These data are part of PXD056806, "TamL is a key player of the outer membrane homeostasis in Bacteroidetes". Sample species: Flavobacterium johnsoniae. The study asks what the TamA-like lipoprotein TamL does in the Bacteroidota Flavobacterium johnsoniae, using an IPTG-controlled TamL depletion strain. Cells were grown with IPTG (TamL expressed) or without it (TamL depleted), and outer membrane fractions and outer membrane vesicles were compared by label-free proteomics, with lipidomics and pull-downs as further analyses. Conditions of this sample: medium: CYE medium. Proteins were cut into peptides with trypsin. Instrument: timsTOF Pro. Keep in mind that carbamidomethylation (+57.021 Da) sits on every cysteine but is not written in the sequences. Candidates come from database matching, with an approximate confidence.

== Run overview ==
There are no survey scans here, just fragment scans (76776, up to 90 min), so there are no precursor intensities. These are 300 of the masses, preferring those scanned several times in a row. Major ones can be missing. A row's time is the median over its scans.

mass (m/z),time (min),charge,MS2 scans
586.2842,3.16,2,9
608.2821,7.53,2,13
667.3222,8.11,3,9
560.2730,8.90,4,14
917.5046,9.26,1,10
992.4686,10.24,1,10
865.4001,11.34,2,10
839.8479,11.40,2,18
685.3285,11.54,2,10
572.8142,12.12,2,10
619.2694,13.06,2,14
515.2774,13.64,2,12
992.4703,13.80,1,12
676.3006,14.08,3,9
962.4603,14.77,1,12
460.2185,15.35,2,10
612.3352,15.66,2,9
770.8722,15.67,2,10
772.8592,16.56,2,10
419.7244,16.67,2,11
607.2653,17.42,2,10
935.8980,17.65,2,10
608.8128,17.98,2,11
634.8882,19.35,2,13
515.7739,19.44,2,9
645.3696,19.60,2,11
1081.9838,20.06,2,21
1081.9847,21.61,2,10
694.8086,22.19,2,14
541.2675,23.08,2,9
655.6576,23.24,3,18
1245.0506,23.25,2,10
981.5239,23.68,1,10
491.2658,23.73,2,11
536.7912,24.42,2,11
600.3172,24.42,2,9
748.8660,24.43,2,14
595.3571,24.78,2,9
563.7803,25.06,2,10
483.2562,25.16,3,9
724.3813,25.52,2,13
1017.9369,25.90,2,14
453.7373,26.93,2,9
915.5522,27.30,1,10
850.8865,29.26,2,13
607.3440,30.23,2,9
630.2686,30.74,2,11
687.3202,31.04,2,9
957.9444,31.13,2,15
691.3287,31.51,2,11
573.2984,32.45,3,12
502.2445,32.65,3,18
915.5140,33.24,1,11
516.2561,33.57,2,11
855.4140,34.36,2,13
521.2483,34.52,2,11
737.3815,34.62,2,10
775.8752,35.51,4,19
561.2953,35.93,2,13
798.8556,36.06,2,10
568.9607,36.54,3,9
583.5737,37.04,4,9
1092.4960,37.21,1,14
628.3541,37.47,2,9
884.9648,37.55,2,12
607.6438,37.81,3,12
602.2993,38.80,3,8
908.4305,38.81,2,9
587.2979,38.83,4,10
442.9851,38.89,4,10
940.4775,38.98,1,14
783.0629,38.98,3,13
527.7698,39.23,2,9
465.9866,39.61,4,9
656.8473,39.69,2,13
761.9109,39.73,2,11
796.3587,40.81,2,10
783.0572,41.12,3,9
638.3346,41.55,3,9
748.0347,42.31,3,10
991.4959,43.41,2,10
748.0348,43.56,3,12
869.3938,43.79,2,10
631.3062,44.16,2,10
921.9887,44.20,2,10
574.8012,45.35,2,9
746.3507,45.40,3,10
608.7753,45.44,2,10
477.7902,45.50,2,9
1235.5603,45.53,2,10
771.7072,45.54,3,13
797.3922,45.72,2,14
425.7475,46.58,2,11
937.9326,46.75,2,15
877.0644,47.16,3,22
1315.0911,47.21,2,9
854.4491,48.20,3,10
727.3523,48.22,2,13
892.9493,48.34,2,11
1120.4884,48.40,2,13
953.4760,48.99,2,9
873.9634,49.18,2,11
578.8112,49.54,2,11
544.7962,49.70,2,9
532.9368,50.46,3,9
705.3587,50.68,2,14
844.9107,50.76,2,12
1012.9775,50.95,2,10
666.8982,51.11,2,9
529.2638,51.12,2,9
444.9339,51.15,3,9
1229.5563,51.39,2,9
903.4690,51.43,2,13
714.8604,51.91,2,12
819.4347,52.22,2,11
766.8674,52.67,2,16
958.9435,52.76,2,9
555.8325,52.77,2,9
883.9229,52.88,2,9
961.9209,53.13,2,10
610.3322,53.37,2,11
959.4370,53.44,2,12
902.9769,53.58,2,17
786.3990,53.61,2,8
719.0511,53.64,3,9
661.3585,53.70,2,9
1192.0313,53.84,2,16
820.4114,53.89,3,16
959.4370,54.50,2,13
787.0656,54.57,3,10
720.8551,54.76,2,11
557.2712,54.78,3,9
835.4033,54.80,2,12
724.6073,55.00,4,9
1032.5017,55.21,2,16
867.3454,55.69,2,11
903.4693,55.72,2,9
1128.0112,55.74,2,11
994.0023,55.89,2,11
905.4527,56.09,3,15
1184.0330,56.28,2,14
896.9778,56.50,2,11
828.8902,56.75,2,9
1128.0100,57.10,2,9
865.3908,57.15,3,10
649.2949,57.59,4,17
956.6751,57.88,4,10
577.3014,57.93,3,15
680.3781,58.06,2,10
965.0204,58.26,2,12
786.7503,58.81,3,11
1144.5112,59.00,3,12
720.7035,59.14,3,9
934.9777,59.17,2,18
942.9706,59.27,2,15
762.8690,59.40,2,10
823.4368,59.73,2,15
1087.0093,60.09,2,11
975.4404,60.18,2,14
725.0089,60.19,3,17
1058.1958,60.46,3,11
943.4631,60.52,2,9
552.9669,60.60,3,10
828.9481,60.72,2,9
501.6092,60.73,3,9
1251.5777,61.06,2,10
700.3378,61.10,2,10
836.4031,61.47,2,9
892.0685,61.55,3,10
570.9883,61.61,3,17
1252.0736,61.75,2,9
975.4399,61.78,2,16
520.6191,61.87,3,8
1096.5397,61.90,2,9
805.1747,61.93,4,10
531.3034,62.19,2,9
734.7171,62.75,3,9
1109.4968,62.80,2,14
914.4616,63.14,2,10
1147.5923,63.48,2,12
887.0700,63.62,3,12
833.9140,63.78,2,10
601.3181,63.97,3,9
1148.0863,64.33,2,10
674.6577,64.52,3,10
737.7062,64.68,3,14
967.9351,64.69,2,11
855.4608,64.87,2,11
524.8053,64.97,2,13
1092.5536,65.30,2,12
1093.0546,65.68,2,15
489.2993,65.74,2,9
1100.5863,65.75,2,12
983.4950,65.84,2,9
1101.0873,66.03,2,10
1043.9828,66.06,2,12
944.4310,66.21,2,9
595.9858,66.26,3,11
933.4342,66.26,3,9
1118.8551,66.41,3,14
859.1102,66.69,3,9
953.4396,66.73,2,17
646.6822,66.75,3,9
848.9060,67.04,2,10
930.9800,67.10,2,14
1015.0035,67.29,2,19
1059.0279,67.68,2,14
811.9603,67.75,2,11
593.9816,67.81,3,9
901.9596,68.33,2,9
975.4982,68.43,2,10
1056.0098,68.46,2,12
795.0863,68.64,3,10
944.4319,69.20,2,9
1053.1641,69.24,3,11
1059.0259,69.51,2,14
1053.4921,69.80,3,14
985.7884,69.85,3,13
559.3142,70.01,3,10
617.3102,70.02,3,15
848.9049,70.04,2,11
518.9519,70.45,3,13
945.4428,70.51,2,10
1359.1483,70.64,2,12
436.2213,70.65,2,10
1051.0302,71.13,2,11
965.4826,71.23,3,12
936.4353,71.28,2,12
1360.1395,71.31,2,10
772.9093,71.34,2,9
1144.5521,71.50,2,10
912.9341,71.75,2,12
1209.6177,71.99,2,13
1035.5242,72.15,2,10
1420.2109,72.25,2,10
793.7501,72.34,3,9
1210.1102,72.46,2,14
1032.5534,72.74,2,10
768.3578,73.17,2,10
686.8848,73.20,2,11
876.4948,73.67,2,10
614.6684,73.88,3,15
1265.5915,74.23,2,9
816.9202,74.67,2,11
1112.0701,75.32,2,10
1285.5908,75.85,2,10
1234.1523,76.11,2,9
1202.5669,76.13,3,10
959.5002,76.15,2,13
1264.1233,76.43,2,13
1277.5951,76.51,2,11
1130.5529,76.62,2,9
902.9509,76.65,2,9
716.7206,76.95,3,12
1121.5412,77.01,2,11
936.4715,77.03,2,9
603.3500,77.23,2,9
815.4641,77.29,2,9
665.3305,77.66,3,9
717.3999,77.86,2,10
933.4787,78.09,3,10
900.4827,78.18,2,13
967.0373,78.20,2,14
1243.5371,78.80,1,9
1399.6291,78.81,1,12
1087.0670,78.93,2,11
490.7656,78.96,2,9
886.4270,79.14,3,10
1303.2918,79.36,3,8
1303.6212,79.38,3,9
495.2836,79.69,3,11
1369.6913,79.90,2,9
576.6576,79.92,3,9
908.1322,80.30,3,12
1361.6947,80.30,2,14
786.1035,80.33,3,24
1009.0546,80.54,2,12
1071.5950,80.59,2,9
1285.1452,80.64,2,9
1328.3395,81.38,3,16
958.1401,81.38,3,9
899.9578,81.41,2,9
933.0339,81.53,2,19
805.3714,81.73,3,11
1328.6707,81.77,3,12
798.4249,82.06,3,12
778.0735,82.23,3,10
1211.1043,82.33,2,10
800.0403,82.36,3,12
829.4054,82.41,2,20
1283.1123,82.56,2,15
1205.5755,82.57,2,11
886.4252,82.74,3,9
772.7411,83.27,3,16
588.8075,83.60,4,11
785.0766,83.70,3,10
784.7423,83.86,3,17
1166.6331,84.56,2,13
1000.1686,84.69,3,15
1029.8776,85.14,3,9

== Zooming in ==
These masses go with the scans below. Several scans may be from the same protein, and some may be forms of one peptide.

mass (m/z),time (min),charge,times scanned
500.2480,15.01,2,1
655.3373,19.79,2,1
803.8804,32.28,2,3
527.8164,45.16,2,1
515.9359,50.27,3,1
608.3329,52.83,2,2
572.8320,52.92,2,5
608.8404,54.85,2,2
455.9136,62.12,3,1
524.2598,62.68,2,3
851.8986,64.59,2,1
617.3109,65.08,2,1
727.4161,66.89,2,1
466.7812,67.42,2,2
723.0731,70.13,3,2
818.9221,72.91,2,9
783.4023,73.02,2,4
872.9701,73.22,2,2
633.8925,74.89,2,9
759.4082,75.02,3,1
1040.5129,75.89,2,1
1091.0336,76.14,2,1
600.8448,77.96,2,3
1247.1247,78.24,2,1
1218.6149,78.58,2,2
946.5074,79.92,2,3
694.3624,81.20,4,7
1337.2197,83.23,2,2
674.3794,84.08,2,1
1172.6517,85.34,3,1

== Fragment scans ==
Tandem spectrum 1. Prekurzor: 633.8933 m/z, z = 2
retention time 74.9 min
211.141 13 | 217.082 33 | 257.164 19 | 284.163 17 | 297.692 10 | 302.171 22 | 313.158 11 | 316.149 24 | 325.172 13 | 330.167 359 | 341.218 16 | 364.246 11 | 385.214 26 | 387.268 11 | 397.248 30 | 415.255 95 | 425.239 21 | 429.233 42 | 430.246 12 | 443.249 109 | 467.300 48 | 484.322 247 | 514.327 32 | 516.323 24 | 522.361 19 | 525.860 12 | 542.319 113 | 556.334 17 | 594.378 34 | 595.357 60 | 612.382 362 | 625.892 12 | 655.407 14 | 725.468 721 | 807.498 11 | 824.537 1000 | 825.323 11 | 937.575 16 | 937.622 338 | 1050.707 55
Peptide candidates:
1. TDLIVIQPLVR 99%
Peak identities:
217.082  b2
257.164  y2-NH3
302.171  a3
330.167  b3
341.218  int VIQ
387.268  y3
415.255  a4
425.239  b4-H2O
443.249  b4
467.300  y4-NH3
484.322  y4
514.327  a5
525.860  y9++
542.319  b5
595.357  y5-NH3
612.382  y5
655.407  b6
725.468  y6
807.498  y7-NH3
824.537  y7
937.622  y8
1050.707  y9

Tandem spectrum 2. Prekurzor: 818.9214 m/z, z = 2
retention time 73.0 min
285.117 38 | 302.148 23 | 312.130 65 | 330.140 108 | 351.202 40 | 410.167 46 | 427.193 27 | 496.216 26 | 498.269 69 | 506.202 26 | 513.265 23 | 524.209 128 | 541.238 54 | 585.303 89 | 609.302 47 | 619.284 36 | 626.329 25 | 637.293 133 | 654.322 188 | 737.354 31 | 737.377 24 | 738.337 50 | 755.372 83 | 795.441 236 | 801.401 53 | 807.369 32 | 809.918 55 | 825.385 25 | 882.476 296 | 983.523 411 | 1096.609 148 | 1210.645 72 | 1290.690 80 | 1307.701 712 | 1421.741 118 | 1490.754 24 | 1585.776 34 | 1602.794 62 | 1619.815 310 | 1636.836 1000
Peptide candidates:
1. AGSNPNLTSPLSFGFK 99%
Peak identities:
302.148  a4
312.130  b4-H2O
330.140  b4
351.202  y3
410.167  b5-NH3
427.193  b5
498.269  y4
513.265  int PNLTS
524.209  b6-NH3
541.238  b6
585.303  y5
626.329  a7
637.293  b7-NH3
654.322  b7
737.354  b8-H2O
738.337  b8-NH3
755.372  b8
795.441  y7
809.918  prec-H2O++
825.385  b9-NH3
882.476  y8
983.523  y9
1096.609  y10
1210.645  y11
1290.690  y12-NH3
1307.701  y12
1421.741  y13
1636.836  prec

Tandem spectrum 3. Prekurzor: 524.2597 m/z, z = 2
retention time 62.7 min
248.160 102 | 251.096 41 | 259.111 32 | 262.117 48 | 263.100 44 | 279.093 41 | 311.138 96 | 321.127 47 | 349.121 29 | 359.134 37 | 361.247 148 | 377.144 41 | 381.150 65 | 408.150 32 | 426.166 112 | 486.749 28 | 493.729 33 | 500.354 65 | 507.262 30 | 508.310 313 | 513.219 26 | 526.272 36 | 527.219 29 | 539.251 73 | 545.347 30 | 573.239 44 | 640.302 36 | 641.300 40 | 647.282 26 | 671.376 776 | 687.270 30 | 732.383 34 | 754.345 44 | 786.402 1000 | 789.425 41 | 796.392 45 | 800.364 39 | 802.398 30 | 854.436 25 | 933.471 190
Peptide candidates:
1. GGFDYFITK 99%
Peak identities:
248.160  y2
262.117  b3
263.100  int FD
311.138  int YF
359.134  b4-H2O
361.247  y3
377.144  b4
426.166  int FDY
486.749  y8-H2O++
508.310  y4
539.251  int DYFI
671.376  y5
687.270  b6
786.402  y6
800.364  b7
933.471  y7

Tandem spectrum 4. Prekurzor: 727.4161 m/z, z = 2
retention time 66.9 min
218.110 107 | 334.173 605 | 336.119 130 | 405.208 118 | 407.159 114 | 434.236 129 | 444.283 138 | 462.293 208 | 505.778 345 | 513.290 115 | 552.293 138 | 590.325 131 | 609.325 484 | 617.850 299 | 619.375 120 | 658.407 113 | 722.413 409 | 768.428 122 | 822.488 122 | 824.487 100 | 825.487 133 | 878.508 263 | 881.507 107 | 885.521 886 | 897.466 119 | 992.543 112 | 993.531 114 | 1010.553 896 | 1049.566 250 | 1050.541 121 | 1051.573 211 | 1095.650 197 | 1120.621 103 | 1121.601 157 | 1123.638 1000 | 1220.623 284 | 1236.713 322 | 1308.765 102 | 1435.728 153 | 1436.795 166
Peptide candidates:
1. IEAAKPTIDAILAQ 55%
2. something else 45%
Peak identities:
218.110  y2
444.283  y4
505.778  b10++
824.487  b8
992.543  b10-H2O
993.531  b10-NH3
1010.553  b10
1123.638  b11
1236.713  b12

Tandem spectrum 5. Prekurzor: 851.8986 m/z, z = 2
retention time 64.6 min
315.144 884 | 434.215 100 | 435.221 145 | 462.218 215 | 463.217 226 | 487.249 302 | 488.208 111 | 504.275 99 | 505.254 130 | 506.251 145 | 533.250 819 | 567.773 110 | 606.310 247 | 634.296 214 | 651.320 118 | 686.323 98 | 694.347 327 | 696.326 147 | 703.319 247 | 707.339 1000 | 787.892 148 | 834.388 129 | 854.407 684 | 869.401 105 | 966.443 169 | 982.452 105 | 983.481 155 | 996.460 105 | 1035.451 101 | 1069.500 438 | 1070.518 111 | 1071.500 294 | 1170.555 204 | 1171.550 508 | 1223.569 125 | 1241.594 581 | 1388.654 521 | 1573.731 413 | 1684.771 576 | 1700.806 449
Peptide candidates:
1. GAWFATSQFGYQ(-nh3)QTK 35%
2. GAWFATSQFGYQQ(-nh3)TK 35%
3. something else 30%
The peaks do not settle the modification site.
Peak identities for the first candidate:
315.144  b3
462.218  b4
487.249  y4
505.254  a5
533.250  b5
634.296  b6
686.323  y12-NH3++
703.319  b7-H2O
707.339  y6
854.407  y7
982.452  y8
996.460  b9
1035.451  b10-H2O
1069.500  y9
1170.555  y10
1223.569  y11-H2O
1241.594  y11
1388.654  y12

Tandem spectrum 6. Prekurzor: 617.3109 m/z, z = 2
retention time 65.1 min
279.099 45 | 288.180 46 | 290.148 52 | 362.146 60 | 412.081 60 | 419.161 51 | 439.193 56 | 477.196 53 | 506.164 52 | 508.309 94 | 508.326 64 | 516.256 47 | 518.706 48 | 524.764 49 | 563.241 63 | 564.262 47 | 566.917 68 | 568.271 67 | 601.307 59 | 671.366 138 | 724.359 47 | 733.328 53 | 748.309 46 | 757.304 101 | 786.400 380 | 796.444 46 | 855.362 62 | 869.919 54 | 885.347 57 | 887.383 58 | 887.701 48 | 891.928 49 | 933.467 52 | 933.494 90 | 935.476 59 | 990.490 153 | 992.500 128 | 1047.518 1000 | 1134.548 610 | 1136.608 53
Relative to scan 3, the neutral mass is about 186.10 Da heavier. Recurring here: scan 3's y4, y5, y6 and y7. Shifted by that mass: scan 3's b4 to 563.241 (b6 here).
Peptide candidates:
1. VSGGFDYFITK 99%
Peak identities:
508.309  y4
563.241  b6
671.366  y5
786.400  y6
855.362  b8-H2O
933.467  y7
990.490  y8
1047.518  y9
1134.548  y10

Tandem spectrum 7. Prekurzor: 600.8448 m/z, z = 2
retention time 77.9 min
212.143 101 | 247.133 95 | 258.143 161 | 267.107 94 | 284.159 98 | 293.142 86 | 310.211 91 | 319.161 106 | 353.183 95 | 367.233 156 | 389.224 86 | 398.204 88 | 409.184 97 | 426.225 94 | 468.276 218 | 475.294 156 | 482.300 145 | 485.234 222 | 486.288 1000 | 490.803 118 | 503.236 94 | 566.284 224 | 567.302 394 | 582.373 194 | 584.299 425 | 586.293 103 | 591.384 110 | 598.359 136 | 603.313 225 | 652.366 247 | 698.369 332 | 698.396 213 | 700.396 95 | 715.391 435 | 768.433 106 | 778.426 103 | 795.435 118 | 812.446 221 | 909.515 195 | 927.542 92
Peptide candidates:
1. NTSLSVLPIVGT 60%
2. something else 40%
Peak identities:
258.143  y3-H2O
310.211  int VLP
367.233  int PIVG
398.204  b4-H2O
468.276  y5-H2O
485.234  b5-H2O
486.288  y5
584.299  b6-H2O
698.369  b7-NH3
715.391  b7
795.435  b8-NH3
812.446  b8

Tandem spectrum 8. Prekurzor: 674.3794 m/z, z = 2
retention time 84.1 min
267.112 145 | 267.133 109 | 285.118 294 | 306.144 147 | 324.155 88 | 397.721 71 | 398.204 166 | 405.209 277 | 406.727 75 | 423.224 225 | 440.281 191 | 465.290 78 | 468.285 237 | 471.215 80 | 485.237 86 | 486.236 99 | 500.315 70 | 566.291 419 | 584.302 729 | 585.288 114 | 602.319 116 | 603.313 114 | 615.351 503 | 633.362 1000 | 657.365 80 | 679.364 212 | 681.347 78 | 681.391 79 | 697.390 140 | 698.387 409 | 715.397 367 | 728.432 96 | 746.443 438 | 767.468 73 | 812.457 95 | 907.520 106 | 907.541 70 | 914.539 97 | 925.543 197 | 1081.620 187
Peptide candidates:
1. NTSLSVLPIVGTF 99%
Peak identities:
267.133  y2
285.118  b3-H2O
306.144  y3-H2O
324.155  y3
398.204  b4-H2O
405.209  y4-H2O
423.224  y4
468.285  int PIVGT
485.237  b5-H2O
584.302  b6-H2O
585.288  b6-NH3
602.319  b6
615.351  y6-H2O
633.362  y6
697.390  b7-H2O
715.397  b7
728.432  y7-H2O
746.443  y7
812.457  b8
907.520  b9-H2O
914.539  y9-H2O
925.543  b9
1081.620  b11

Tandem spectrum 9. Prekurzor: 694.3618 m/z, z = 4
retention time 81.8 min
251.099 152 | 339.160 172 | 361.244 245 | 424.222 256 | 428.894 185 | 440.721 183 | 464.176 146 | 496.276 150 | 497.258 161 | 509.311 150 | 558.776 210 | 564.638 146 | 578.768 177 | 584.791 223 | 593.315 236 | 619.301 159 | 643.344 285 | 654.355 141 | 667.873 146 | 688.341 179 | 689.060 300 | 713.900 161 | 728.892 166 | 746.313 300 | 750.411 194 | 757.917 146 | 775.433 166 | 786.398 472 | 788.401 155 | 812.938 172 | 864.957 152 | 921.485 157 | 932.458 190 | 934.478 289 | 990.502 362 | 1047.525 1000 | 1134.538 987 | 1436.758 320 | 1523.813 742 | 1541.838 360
Against scan 6, this peptide measures about 1540.81 Da heavier. The peaks in common include scan 6's y6, y8, y9 and y10.
Peptide candidates:
1. EKESELKVNQVGLSVSGGFDYFITK 90%
Peak identities:
361.244  y3
424.222  int YFI
428.894  b11+++
558.776  y10-H2O++
584.791  b10-NH3++
593.315  b10++
654.355  y5-NH3
786.398  y6
921.485  b18++
990.502  y8
1047.525  y9
1134.538  y10
1436.758  b13-H2O
1523.813  b14-H2O
1541.838  b14

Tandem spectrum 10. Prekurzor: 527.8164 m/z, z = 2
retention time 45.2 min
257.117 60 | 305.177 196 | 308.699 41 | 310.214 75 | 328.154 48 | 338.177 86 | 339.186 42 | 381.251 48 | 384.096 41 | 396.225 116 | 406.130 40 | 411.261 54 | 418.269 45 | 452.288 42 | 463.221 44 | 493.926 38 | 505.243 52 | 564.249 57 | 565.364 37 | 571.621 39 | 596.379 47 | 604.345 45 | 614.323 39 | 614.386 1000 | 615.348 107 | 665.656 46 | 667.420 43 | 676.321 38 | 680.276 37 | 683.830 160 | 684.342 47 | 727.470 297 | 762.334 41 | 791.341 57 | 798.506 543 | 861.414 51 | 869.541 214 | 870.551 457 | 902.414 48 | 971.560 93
Peptide candidates:
1. GQAAIPVITGK 50%
2. GQAALPVITGK 50%
Mass alone cannot separate the I and L versions.
Peak identities for the first candidate:
305.177  y3
310.214  int IPV
381.251  int AIPV
411.261  int PVIT
418.269  y4
596.379  y6-H2O
614.386  y6
727.470  y7
798.506  y8
869.541  y9

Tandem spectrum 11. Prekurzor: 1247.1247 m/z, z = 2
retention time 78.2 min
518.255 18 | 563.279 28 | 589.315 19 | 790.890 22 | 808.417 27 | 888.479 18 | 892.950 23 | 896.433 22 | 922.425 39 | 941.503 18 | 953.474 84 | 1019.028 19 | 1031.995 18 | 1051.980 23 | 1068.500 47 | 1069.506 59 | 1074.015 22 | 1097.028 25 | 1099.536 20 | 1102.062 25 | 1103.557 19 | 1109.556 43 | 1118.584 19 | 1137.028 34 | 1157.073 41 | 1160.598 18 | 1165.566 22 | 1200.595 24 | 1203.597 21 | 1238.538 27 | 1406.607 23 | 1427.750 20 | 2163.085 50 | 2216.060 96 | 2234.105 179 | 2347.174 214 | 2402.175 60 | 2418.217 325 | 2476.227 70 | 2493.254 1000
Peptide candidates:
1. TTVTNFGLAHVANVDPFYNTALAG 90%
Peak identities:
892.950  b17++
953.474  y9
1068.500  y10
1069.506  y10 isotope
1165.566  b22-NH3++
1200.595  b23-H2O++
2216.060  b21-H2O
2234.105  b21
2347.174  b22
2418.217  b23
2493.254  prec

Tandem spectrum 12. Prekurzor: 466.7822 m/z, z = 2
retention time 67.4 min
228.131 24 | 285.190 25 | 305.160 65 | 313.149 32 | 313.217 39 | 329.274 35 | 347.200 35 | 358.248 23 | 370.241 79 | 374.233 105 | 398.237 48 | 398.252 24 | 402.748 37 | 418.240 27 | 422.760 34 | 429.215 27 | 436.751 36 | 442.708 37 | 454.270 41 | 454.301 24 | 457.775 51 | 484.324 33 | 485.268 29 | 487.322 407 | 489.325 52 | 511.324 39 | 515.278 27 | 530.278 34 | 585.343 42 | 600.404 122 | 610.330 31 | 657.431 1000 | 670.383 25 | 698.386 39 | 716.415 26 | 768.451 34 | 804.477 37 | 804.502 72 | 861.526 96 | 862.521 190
Peptide candidates:
1. AGFGLINIK 99%
Peak identities:
374.233  y3
398.237  int GLIN
402.748  y7++
454.301  int LINI
457.775  prec-H2O++
487.322  y4
600.404  y5
657.431  y6
768.451  b8-H2O
804.502  y7
861.526  y8

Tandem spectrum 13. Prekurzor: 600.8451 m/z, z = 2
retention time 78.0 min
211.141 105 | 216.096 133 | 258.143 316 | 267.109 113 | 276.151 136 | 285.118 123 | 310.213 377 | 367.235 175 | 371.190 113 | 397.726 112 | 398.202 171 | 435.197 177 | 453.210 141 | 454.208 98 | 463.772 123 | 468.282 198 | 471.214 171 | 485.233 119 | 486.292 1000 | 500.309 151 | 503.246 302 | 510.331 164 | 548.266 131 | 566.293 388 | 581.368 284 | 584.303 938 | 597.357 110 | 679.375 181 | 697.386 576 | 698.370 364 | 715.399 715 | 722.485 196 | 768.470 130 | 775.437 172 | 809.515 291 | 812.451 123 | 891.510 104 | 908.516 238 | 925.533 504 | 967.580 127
Relative to scan 8, this peptide measures about 147.07 Da lighter. Shared peaks include scan 8's b7, b8 and b9. Moved by the same mass: that scan's y6 to 486.292 (y5 here).
Peptide candidates:
1. NTSLSVLPIVGT 90%
Peak identities:
216.096  b2
258.143  y3-H2O
285.118  b3-H2O
310.213  int VLP
367.235  int PIVG
398.202  b4-H2O
468.282  y5-H2O
485.233  b5-H2O
486.292  y5
503.246  b5
581.368  y6-H2O
584.303  b6-H2O
697.386  b7-H2O
698.370  b7-NH3
715.399  b7
812.451  b8
908.516  b9-NH3
925.533  b9
967.580  y10-H2O

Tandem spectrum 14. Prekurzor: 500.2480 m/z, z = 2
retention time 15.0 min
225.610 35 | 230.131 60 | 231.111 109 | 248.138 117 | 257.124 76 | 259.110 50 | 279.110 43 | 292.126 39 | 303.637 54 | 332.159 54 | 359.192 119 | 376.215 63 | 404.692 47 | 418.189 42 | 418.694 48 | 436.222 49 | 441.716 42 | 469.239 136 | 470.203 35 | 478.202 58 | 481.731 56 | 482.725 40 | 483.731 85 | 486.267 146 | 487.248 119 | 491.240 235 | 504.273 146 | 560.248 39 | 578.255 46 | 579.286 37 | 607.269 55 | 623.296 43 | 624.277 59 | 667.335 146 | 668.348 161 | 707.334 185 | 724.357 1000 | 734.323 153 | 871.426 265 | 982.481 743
Peptide candidates:
1. QFGYQQTK 99%
Peak identities:
248.138  a2
257.124  int QQ
259.110  b2-NH3
292.126  int YQ
359.192  y3-NH3
376.215  y3
436.222  y7++
478.202  b4-H2O
486.267  y4-H2O
487.248  y4-NH3
491.240  prec-H2O++
504.273  y4
624.277  b5
667.335  y5
707.334  y6-NH3
724.357  y6
734.323  b6-H2O
871.426  y7

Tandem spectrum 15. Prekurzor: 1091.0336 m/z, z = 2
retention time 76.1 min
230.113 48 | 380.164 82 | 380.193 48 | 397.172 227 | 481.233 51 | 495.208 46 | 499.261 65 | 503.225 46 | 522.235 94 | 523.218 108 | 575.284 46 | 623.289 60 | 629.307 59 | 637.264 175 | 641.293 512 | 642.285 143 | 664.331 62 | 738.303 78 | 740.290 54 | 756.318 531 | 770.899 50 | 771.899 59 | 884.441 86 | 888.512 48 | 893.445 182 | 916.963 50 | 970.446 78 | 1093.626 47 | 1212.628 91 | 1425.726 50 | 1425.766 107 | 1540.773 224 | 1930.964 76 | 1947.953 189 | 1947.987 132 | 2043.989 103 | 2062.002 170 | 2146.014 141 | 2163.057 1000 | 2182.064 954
Peptide candidates:
1. TTVTNFGLAHVANVDPFYNT 90%
Peak identities:
397.172  y3
522.235  int PFYN
523.218  int DPFY
623.289  y5-H2O
641.293  y5
664.331  b6
738.303  y6-H2O
756.318  y6
770.899  b15++
884.441  b17-NH3++
1212.628  b12
1425.766  b14
1540.773  b15
1947.953  b18
2043.989  b19-H2O
2062.002  b19

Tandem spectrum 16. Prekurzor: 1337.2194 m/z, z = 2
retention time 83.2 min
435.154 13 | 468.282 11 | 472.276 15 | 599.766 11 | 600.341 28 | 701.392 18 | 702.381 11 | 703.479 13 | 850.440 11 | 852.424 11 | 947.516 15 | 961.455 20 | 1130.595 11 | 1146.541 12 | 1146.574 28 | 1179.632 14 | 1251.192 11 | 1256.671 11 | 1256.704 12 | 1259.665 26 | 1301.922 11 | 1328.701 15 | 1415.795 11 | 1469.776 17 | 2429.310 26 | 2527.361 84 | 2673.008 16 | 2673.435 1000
Peptide candidates:
1. TADEKNTSLSVLPIVGTFVTPSVAVGA 90%
Peak identities:
600.341  y7
701.392  y8
947.516  y10
1146.574  b11
1251.192  y25++
1259.665  b12
1328.701  prec-NH3++
1469.776  b14
2527.361  b25

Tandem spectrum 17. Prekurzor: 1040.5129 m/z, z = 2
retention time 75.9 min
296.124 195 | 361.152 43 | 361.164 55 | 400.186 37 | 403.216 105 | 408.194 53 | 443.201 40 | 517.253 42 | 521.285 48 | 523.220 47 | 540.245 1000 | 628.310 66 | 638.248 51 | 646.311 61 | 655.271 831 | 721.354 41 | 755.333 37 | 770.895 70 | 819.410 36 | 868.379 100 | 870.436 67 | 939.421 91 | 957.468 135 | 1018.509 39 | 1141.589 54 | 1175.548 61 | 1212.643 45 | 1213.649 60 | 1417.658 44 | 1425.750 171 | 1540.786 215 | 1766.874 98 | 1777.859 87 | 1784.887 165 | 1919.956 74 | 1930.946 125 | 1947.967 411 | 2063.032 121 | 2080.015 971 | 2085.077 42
Against scan 15, this peptide measures about 101.04 Da lighter. Recurring here: that scan's b12, b14, b15, b15++ and b18. Shifted by that mass: that scan's y3 to 296.124 (y2 here), y5 to 540.245 (y4 here), y6 to 655.271 (y5 here).
Peptide candidates:
1. TTVTNFGLAHVANVDPFYN 99%
Peak identities:
296.124  y2
403.216  b4
408.194  int PFY
443.201  y3
517.253  b5
523.220  y4-NH3
540.245  y4
638.248  y5-NH3
646.311  b6-H2O
655.271  y5
721.354  b7
770.895  b15++
819.410  b16++
868.379  y7
939.421  y8
1141.589  b11
1175.548  y10
1212.643  b12
1213.649  b12 isotope
1425.750  b14
1540.786  b15
1766.874  b17-H2O
1784.887  b17
1919.956  a18
1930.946  b18-NH3
1947.967  b18
2080.015  prec

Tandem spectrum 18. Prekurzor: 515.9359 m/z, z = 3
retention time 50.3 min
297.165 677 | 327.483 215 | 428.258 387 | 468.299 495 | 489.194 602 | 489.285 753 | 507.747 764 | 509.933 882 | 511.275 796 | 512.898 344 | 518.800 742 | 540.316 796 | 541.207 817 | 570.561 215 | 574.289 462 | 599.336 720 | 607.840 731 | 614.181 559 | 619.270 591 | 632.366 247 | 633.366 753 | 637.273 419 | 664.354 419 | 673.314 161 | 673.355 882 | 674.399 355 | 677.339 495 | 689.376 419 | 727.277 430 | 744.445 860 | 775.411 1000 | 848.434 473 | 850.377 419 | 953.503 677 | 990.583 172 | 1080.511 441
Peptide candidates:
1. EAMHSVFLYHAIK 90%
Peak identities:
468.299  y4
509.933  prec-H2O+++
599.336  y10-NH3++
607.840  y10++
637.273  b6-H2O
664.354  y11-H2O++
673.355  y11++
744.445  y6
990.583  y8

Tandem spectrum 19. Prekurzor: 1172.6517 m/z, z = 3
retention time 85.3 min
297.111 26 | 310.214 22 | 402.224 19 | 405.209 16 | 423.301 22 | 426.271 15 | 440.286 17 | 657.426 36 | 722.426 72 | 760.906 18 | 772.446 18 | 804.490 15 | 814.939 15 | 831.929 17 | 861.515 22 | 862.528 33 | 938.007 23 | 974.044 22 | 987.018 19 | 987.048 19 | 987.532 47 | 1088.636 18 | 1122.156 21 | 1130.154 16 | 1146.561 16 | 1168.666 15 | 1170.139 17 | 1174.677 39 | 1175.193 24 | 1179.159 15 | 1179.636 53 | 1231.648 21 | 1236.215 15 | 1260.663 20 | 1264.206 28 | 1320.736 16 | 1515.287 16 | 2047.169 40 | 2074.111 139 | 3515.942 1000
Relative to scan 12, the neutral mass is about 2583.38 Da heavier. Recurring here: that scan's y6, y7 and y8.
Peptide candidates:
1. TADEKNTSLSVLPIVGTFVTPSVAVGAGFGLINIK 90%
Peak identities:
657.426  y6
772.446  y16++
804.490  y7
861.515  y8
987.018  b19++
1088.636  y11
1146.561  b11
1170.139  b23-H2O++
1264.206  b25++
1515.287  b31++
2047.169  y21
2074.111  b20

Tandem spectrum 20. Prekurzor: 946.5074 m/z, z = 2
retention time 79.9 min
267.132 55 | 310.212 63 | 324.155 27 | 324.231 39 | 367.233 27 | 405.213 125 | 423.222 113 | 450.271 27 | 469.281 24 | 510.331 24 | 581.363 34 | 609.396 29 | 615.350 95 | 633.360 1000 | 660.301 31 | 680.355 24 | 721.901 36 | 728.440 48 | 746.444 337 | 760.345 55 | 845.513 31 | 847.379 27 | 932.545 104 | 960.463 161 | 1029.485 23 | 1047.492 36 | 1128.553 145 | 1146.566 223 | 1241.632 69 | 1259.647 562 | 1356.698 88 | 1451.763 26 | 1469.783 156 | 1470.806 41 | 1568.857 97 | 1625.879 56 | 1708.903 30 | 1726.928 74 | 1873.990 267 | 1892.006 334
Against scan 8, the neutral mass is about 544.26 Da heavier. The peaks in common include that scan's y2, y3, y4, y6 and y7. Moved by the same mass: scan 8's b6 to 1146.566 (b11 here), b7 to 1259.647 (b12 here), b8 to 1356.698 (b13 here), b9 to 1469.783 (b14 here), b11 to 1625.879 (b16 here).
Peptide candidates:
1. TADEKNTSLSVLPIVGTF 99%
Peak identities:
267.132  y2
310.212  int VLP
324.155  y3
367.233  int PIVG
405.213  y4-H2O
423.222  y4
615.350  y6-H2O
633.360  y6
728.440  y7-H2O
746.444  y7
760.345  b7
845.513  y8
847.379  b8
932.545  y9
960.463  b9
1029.485  b10-H2O
1047.492  b10
1128.553  b11-H2O
1146.566  b11
1241.632  b12-H2O
1259.647  b12
1356.698  b13
1451.763  b14-H2O
1469.783  b14
1568.857  b15
1625.879  b16
1708.903  b17-H2O
1726.928  b17
1892.006  prec

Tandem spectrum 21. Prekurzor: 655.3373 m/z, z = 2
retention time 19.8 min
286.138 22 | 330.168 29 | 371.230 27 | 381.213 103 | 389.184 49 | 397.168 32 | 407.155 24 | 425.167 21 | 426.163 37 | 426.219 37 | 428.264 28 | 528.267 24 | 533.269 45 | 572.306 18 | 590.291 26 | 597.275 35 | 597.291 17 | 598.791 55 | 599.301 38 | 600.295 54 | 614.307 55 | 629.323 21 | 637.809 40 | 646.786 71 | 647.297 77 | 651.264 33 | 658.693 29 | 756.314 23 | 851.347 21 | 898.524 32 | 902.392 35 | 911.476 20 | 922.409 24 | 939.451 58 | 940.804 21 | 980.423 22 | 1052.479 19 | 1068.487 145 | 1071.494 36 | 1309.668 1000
Peptide candidates:
1. IKEDQVTDYAK 99%
Peak identities:
371.230  b3
381.213  y3
590.291  y10-NH3++
597.291  y5
598.791  y10++
614.307  b5
922.409  y8-NH3
939.451  y8
1068.487  y9
1309.668  prec

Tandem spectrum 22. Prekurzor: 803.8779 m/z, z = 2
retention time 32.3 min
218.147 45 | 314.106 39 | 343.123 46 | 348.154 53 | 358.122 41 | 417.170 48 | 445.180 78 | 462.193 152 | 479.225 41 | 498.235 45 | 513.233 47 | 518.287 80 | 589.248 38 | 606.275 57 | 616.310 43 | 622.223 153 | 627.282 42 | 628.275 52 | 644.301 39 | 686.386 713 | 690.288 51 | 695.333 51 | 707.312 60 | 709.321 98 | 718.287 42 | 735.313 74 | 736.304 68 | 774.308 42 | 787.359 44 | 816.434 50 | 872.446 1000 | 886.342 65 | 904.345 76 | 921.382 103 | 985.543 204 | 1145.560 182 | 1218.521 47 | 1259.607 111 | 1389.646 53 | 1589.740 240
Peptide candidates:
1. FAENCIGEPAQTAAK 99%
Peak identities:
218.147  y2
348.154  b3
445.180  b4-NH3
462.193  b4
518.287  y5
622.223  b5
686.386  y7
707.312  a6
718.287  b6-NH3
735.313  b6
872.446  y9
904.345  b8-NH3
921.382  b8
985.543  y10
1145.560  y11
1259.607  y12

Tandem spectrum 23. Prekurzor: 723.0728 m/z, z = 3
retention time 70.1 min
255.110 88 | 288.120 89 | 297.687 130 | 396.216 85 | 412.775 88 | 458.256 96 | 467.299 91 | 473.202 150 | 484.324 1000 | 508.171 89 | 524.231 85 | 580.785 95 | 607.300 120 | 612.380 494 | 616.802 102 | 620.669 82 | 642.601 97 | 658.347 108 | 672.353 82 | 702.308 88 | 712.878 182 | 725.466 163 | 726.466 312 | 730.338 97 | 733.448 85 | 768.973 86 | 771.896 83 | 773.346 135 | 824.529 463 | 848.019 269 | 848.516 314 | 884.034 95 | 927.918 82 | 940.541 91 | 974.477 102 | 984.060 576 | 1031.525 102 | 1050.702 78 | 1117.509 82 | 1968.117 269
Against scan 1, this peptide measures about 900.42 Da heavier. The peaks in common include scan 1's y4, y5, y6, y7 and y9. Moved by the same mass: that scan's b2 to 1117.509 (b12 here).
Peptide candidates:
1. AESNAGTAAKTDLIVIQPLVR 99%
Peak identities:
288.120  b3
412.775  y7++
467.299  y4-NH3
473.202  b5
484.324  y4
607.300  b13-NH3++
612.380  y5
672.353  b14++
702.308  b8
712.878  b15-H2O++
725.466  y6
733.448  y13++
768.973  y14++
773.346  b9
824.529  y7
848.019  y16++
848.516  y16++ isotope
940.541  y18++
984.060  y19++
1050.702  y9
1117.509  b12

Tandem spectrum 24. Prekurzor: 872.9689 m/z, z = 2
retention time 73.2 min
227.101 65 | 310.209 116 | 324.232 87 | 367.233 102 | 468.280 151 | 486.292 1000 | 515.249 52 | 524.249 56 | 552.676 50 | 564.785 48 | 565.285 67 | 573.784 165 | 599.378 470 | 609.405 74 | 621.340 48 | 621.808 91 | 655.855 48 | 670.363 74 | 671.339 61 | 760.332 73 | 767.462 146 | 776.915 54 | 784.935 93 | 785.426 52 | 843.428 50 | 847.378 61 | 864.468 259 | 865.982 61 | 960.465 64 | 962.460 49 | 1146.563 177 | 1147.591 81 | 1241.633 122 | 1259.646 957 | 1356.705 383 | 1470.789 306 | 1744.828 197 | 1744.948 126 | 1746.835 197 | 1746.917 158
Against scan 20, this peptide measures about 147.08 Da lighter. Recurring here: scan 20's b8, b9, b11, b12 and b13. Moved by the same mass: that scan's y6 to 486.292 (y5 here), y7 to 599.378 (y6 here).
Peptide candidates:
1. TADEKNTSLSVLPIVGT 99%
Peak identities:
367.233  int PIVG
468.280  y5-H2O
486.292  y5
515.249  b10-H2O++
524.249  b10++
564.785  b11-H2O++
565.285  b11-H2O++ isotope
573.784  b11++
599.378  y6
621.808  b12-NH3++
767.462  y8-H2O
784.935  b15++
847.378  b8
864.468  prec-NH3++
960.465  b9
1146.563  b11
1241.633  b12-H2O
1259.646  b12
1356.705  b13

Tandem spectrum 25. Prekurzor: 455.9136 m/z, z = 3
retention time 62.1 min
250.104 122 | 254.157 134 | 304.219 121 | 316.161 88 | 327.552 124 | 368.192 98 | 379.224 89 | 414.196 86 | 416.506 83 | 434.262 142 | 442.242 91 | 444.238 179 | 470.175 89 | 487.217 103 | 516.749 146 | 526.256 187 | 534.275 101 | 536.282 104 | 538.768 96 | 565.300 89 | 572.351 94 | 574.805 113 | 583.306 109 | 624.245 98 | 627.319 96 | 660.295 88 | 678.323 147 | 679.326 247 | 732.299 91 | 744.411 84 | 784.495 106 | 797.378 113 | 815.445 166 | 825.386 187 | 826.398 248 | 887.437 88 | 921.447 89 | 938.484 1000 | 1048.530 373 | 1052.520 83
Peptide candidates:
1. LSVQLFDEMKR 99%
Peak identities:
434.262  y3
583.306  y9++
678.323  y5
825.386  y6
921.447  y7-NH3
938.484  y7
1048.530  y8-H2O

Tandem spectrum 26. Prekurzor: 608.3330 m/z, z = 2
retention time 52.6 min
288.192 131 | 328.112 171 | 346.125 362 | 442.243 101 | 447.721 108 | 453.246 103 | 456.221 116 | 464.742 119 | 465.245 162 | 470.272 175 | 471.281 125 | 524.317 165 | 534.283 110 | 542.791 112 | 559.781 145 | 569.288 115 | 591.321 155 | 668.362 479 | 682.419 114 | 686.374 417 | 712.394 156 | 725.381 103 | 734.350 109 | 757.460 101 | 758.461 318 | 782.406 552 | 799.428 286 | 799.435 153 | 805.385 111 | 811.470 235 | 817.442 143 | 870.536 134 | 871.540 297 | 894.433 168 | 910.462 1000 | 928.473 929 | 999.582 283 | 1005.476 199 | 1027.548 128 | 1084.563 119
Peptide candidates:
1. ESELKVNQVGL 99%
Peak identities:
288.192  y3
328.112  b3-H2O
346.125  b3
456.221  b8-NH3++
464.742  b8++
470.272  int KVNQ
542.791  b10++
569.288  b5-H2O
668.362  b6-H2O
686.374  b6
757.460  y7
782.406  b7-H2O
870.536  y8
910.462  b8-H2O
928.473  b8
999.582  y9
1027.548  b9
1084.563  b10

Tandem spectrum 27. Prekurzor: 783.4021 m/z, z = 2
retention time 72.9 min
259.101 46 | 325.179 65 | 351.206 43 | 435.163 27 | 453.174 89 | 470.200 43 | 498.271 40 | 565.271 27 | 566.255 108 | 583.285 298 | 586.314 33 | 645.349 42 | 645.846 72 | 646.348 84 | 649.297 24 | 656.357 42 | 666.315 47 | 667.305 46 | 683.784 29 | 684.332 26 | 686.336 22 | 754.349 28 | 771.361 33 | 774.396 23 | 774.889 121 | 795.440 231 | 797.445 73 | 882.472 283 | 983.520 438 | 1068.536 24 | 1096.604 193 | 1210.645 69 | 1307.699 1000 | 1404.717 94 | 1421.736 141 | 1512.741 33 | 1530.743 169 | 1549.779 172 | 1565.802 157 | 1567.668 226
Relative to scan 2, this peptide measures about 71.04 Da lighter. Shared peaks include that scan's y4, y7, y8, y9, y10, y11, y12 and y13. Shifted by that mass: scan 2's b4 to 259.101 (b3 here), b6 to 470.200 (b5 here), b7 to 583.285 (b6 here), b8 to 684.332 (b7 here).
Peptide candidates:
1. GSNPNLTSPLSFGFK 99%
Peak identities:
259.101  b3
351.206  y3
453.174  b5-NH3
470.200  b5
498.271  y4
565.271  b6-H2O
566.255  b6-NH3
583.285  b6
645.349  y12-H2O++
645.846  y12-NH3++
646.348  y12-NH3++ isotope
666.315  b7-H2O
667.305  b7-NH3
684.332  b7
771.361  b8
774.396  prec-H2O++
774.889  prec-NH3++
795.440  y7
882.472  y8
983.520  y9
1068.536  b11
1096.604  y10
1210.645  y11
1307.699  y12
1404.717  y13-NH3
1421.736  y13
1565.802  prec

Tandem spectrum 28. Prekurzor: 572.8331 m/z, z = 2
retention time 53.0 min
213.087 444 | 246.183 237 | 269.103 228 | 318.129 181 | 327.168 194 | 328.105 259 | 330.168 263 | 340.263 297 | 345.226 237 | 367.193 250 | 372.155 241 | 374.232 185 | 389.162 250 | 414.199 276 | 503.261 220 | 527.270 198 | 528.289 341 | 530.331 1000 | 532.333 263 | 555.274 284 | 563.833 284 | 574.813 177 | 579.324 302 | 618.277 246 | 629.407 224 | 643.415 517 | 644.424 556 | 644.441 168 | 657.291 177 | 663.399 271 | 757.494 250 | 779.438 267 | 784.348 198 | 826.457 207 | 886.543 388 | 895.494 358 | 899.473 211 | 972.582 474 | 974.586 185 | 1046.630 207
Peptide candidates:
1. TASEILGVQVK 99%
Peak identities:
246.183  y2
330.168  int SEI
374.232  y3
389.162  b4
530.331  y5
563.833  prec-H2O++
643.415  y6
899.473  b9
972.582  y9

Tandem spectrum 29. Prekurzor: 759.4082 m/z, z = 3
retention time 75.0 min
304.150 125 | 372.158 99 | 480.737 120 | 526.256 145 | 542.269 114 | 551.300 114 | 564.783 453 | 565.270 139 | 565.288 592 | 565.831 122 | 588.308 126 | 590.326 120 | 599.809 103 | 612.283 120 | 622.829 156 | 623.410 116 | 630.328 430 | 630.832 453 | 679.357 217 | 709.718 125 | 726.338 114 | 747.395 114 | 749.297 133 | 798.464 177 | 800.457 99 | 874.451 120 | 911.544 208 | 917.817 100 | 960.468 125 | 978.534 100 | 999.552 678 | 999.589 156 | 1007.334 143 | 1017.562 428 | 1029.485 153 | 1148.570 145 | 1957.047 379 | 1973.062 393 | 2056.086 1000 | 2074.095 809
Peptide candidates:
1. TADEKNTSLSVLPIVGTFVTPS 60%
2. something else 40%
Peak identities:
304.150  y3
372.158  b7-NH3++
480.737  b9++
564.783  b11-H2O++
565.270  b11-NH3++
565.288  b11-H2O++ isotope
630.328  b12++
630.832  b12++ isotope
960.468  b9
978.534  b19-NH3++
999.552  y10-H2O
1017.562  y10
1029.485  b10-H2O
1973.062  b19
2056.086  b20-H2O
2074.095  b20

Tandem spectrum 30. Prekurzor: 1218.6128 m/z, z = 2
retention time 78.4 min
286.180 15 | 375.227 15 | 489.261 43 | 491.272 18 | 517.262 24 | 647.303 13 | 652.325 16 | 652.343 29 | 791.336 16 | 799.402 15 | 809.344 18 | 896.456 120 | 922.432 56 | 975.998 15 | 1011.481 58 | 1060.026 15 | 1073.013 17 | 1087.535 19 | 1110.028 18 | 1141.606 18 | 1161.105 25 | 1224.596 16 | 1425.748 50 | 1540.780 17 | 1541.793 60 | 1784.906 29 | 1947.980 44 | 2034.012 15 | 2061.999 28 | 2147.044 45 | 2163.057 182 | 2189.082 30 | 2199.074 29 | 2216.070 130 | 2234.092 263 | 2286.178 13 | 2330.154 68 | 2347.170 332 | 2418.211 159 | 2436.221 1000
Compared with scan 11, this peptide measures about 57.02 Da lighter. Shared peaks include scan 11's b21 and b22. Moved by the same mass: that scan's y9 to 896.456 (y8 here), y10 to 1011.481 (y9 here).
Peptide candidates:
1. TTVTNFGLAHVANVDPFYNTALA 99%
Peak identities:
286.180  int TAL
375.227  y4
489.261  y5
517.262  b5
647.303  b6-NH3
652.325  y6
799.402  y7
896.456  y8
1011.481  y9
1073.013  b20-H2O++
1141.606  b11
1224.596  y11
1425.748  b14
1540.780  b15
1784.906  b17
1947.980  b18
2034.012  y19
2061.999  b19
2163.057  b20
2216.070  b21-H2O
2234.092  b21
2330.154  b22-NH3
2347.170  b22
2436.221  prec

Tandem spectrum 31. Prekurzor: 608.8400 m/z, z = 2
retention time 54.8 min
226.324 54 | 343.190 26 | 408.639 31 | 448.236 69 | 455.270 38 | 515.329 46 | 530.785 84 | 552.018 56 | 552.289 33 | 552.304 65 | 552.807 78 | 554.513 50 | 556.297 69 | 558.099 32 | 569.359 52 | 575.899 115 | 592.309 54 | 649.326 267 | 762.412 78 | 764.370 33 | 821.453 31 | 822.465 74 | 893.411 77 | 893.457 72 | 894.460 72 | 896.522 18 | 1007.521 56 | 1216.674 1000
Peptide candidates:
1. IPIMIGGATTSR 90%
Peak identities:
455.270  b4
552.304  y11++
552.807  y11++ isotope
592.309  y6
649.326  y7
762.412  y8
893.457  y9
894.460  y9 isotope
1216.674  prec

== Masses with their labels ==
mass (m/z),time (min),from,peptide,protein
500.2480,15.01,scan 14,QFGYQQTK,Uncharacterized protein (A5FEB7)
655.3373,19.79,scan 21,IKEDQVTDYAK,Methionine synthase (A0A1M5GI80)
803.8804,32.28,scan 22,FAENCIGEPAQTAAK,pgk
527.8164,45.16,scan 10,GQAAIPVITGK (I or L uncertain),Uncharacterized protein (A5FEB7)
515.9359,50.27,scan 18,EAMHSVFLYHAIK,Methionine synthase (A0A1M5GI80)
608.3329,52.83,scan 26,ESELKVNQVGL,Uncharacterized protein (A5FEB7)
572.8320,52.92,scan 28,TASEILGVQVK,pgk
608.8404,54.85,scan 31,IPIMIGGATTSR,Methionine synthase (A0A1M5GI80)
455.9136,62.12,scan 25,LSVQLFDEMKR,acetyl-CoA C-acyltransferase (A0A1M5IZT2)
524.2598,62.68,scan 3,GGFDYFITK,Uncharacterized protein (A5FEB7)
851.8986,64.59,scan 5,GAWFATSQFGYQ(-nh3)QTK (only a guess),"Uncharacterized protein (A5FEB7), if the peptide is right"
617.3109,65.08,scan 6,VSGGFDYFITK,Uncharacterized protein (A5FEB7)
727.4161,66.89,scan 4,IEAAKPTIDAILAQ (uncertain),"pgk, if the peptide is right"
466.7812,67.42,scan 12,AGFGLINIK,Uncharacterized protein (A5FEB7)
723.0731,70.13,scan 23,AESNAGTAAKTDLIVIQPLVR,Uncharacterized protein (A5FEB7)
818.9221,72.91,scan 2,AGSNPNLTSPLSFGFK,Uncharacterized protein (A5FEB7)
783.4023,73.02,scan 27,GSNPNLTSPLSFGFK,Uncharacterized protein (A5FEB7)
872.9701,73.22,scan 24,TADEKNTSLSVLPIVGT,Uncharacterized protein (A5FEB7)
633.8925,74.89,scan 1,TDLIVIQPLVR,Uncharacterized protein (A5FEB7)
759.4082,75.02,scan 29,TADEKNTSLSVLPIVGTFVTPS (uncertain),"Uncharacterized protein (A5FEB7), if the peptide is right"
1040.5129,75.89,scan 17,TTVTNFGLAHVANVDPFYN,Uncharacterized protein (A5FEB7)
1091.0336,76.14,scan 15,TTVTNFGLAHVANVDPFYNT,Uncharacterized protein (A5FEB7)
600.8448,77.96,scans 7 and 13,NTSLSVLPIVGT,Uncharacterized protein (A5FEB7)
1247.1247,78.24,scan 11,TTVTNFGLAHVANVDPFYNTALAG,Uncharacterized protein (A5FEB7)
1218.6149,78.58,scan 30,TTVTNFGLAHVANVDPFYNTALA,Uncharacterized protein (A5FEB7)
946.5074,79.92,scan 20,TADEKNTSLSVLPIVGTF,Uncharacterized protein (A5FEB7)
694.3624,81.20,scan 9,EKESELKVNQVGLSVSGGFDYFITK,Uncharacterized protein (A5FEB7)
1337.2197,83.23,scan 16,TADEKNTSLSVLPIVGTFVTPSVAVGA,Uncharacterized protein (A5FEB7)
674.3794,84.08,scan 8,NTSLSVLPIVGTF,Uncharacterized protein (A5FEB7)
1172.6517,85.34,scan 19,TADEKNTSLSVLPIVGTFVTPSVAVGAGFGLINIK,Uncharacterized protein (A5FEB7)

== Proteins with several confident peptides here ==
- Scans 1, 2, 3, 6, 8, 9, 10, 11, 12, 13, 14, 15, 16, 17, 19, 20, 23, 24, 26, 27 and 30: 21 peptides of Uncharacterized protein (Fjoh_3442, A5FEB7). These scans cover residues 35-98, 111-146 and 172-209 of its 212 residues. Scans 5, 7 and 29 may belong here too.
- Scans 18, 21 and 31: 3 peptides of Methionine synthase (SAMN05444388_101425, A0A1M5GI80). These scans cover residues 245-257, 496-507 and 862-872 of its 891 residues.
- Scans 22 and 28: 2 peptides of Phosphoglycerate kinase (pgk, A0A1M6PP41). These scans cover residues 77-102 of its 395 residues. Scan 4 may belong here too.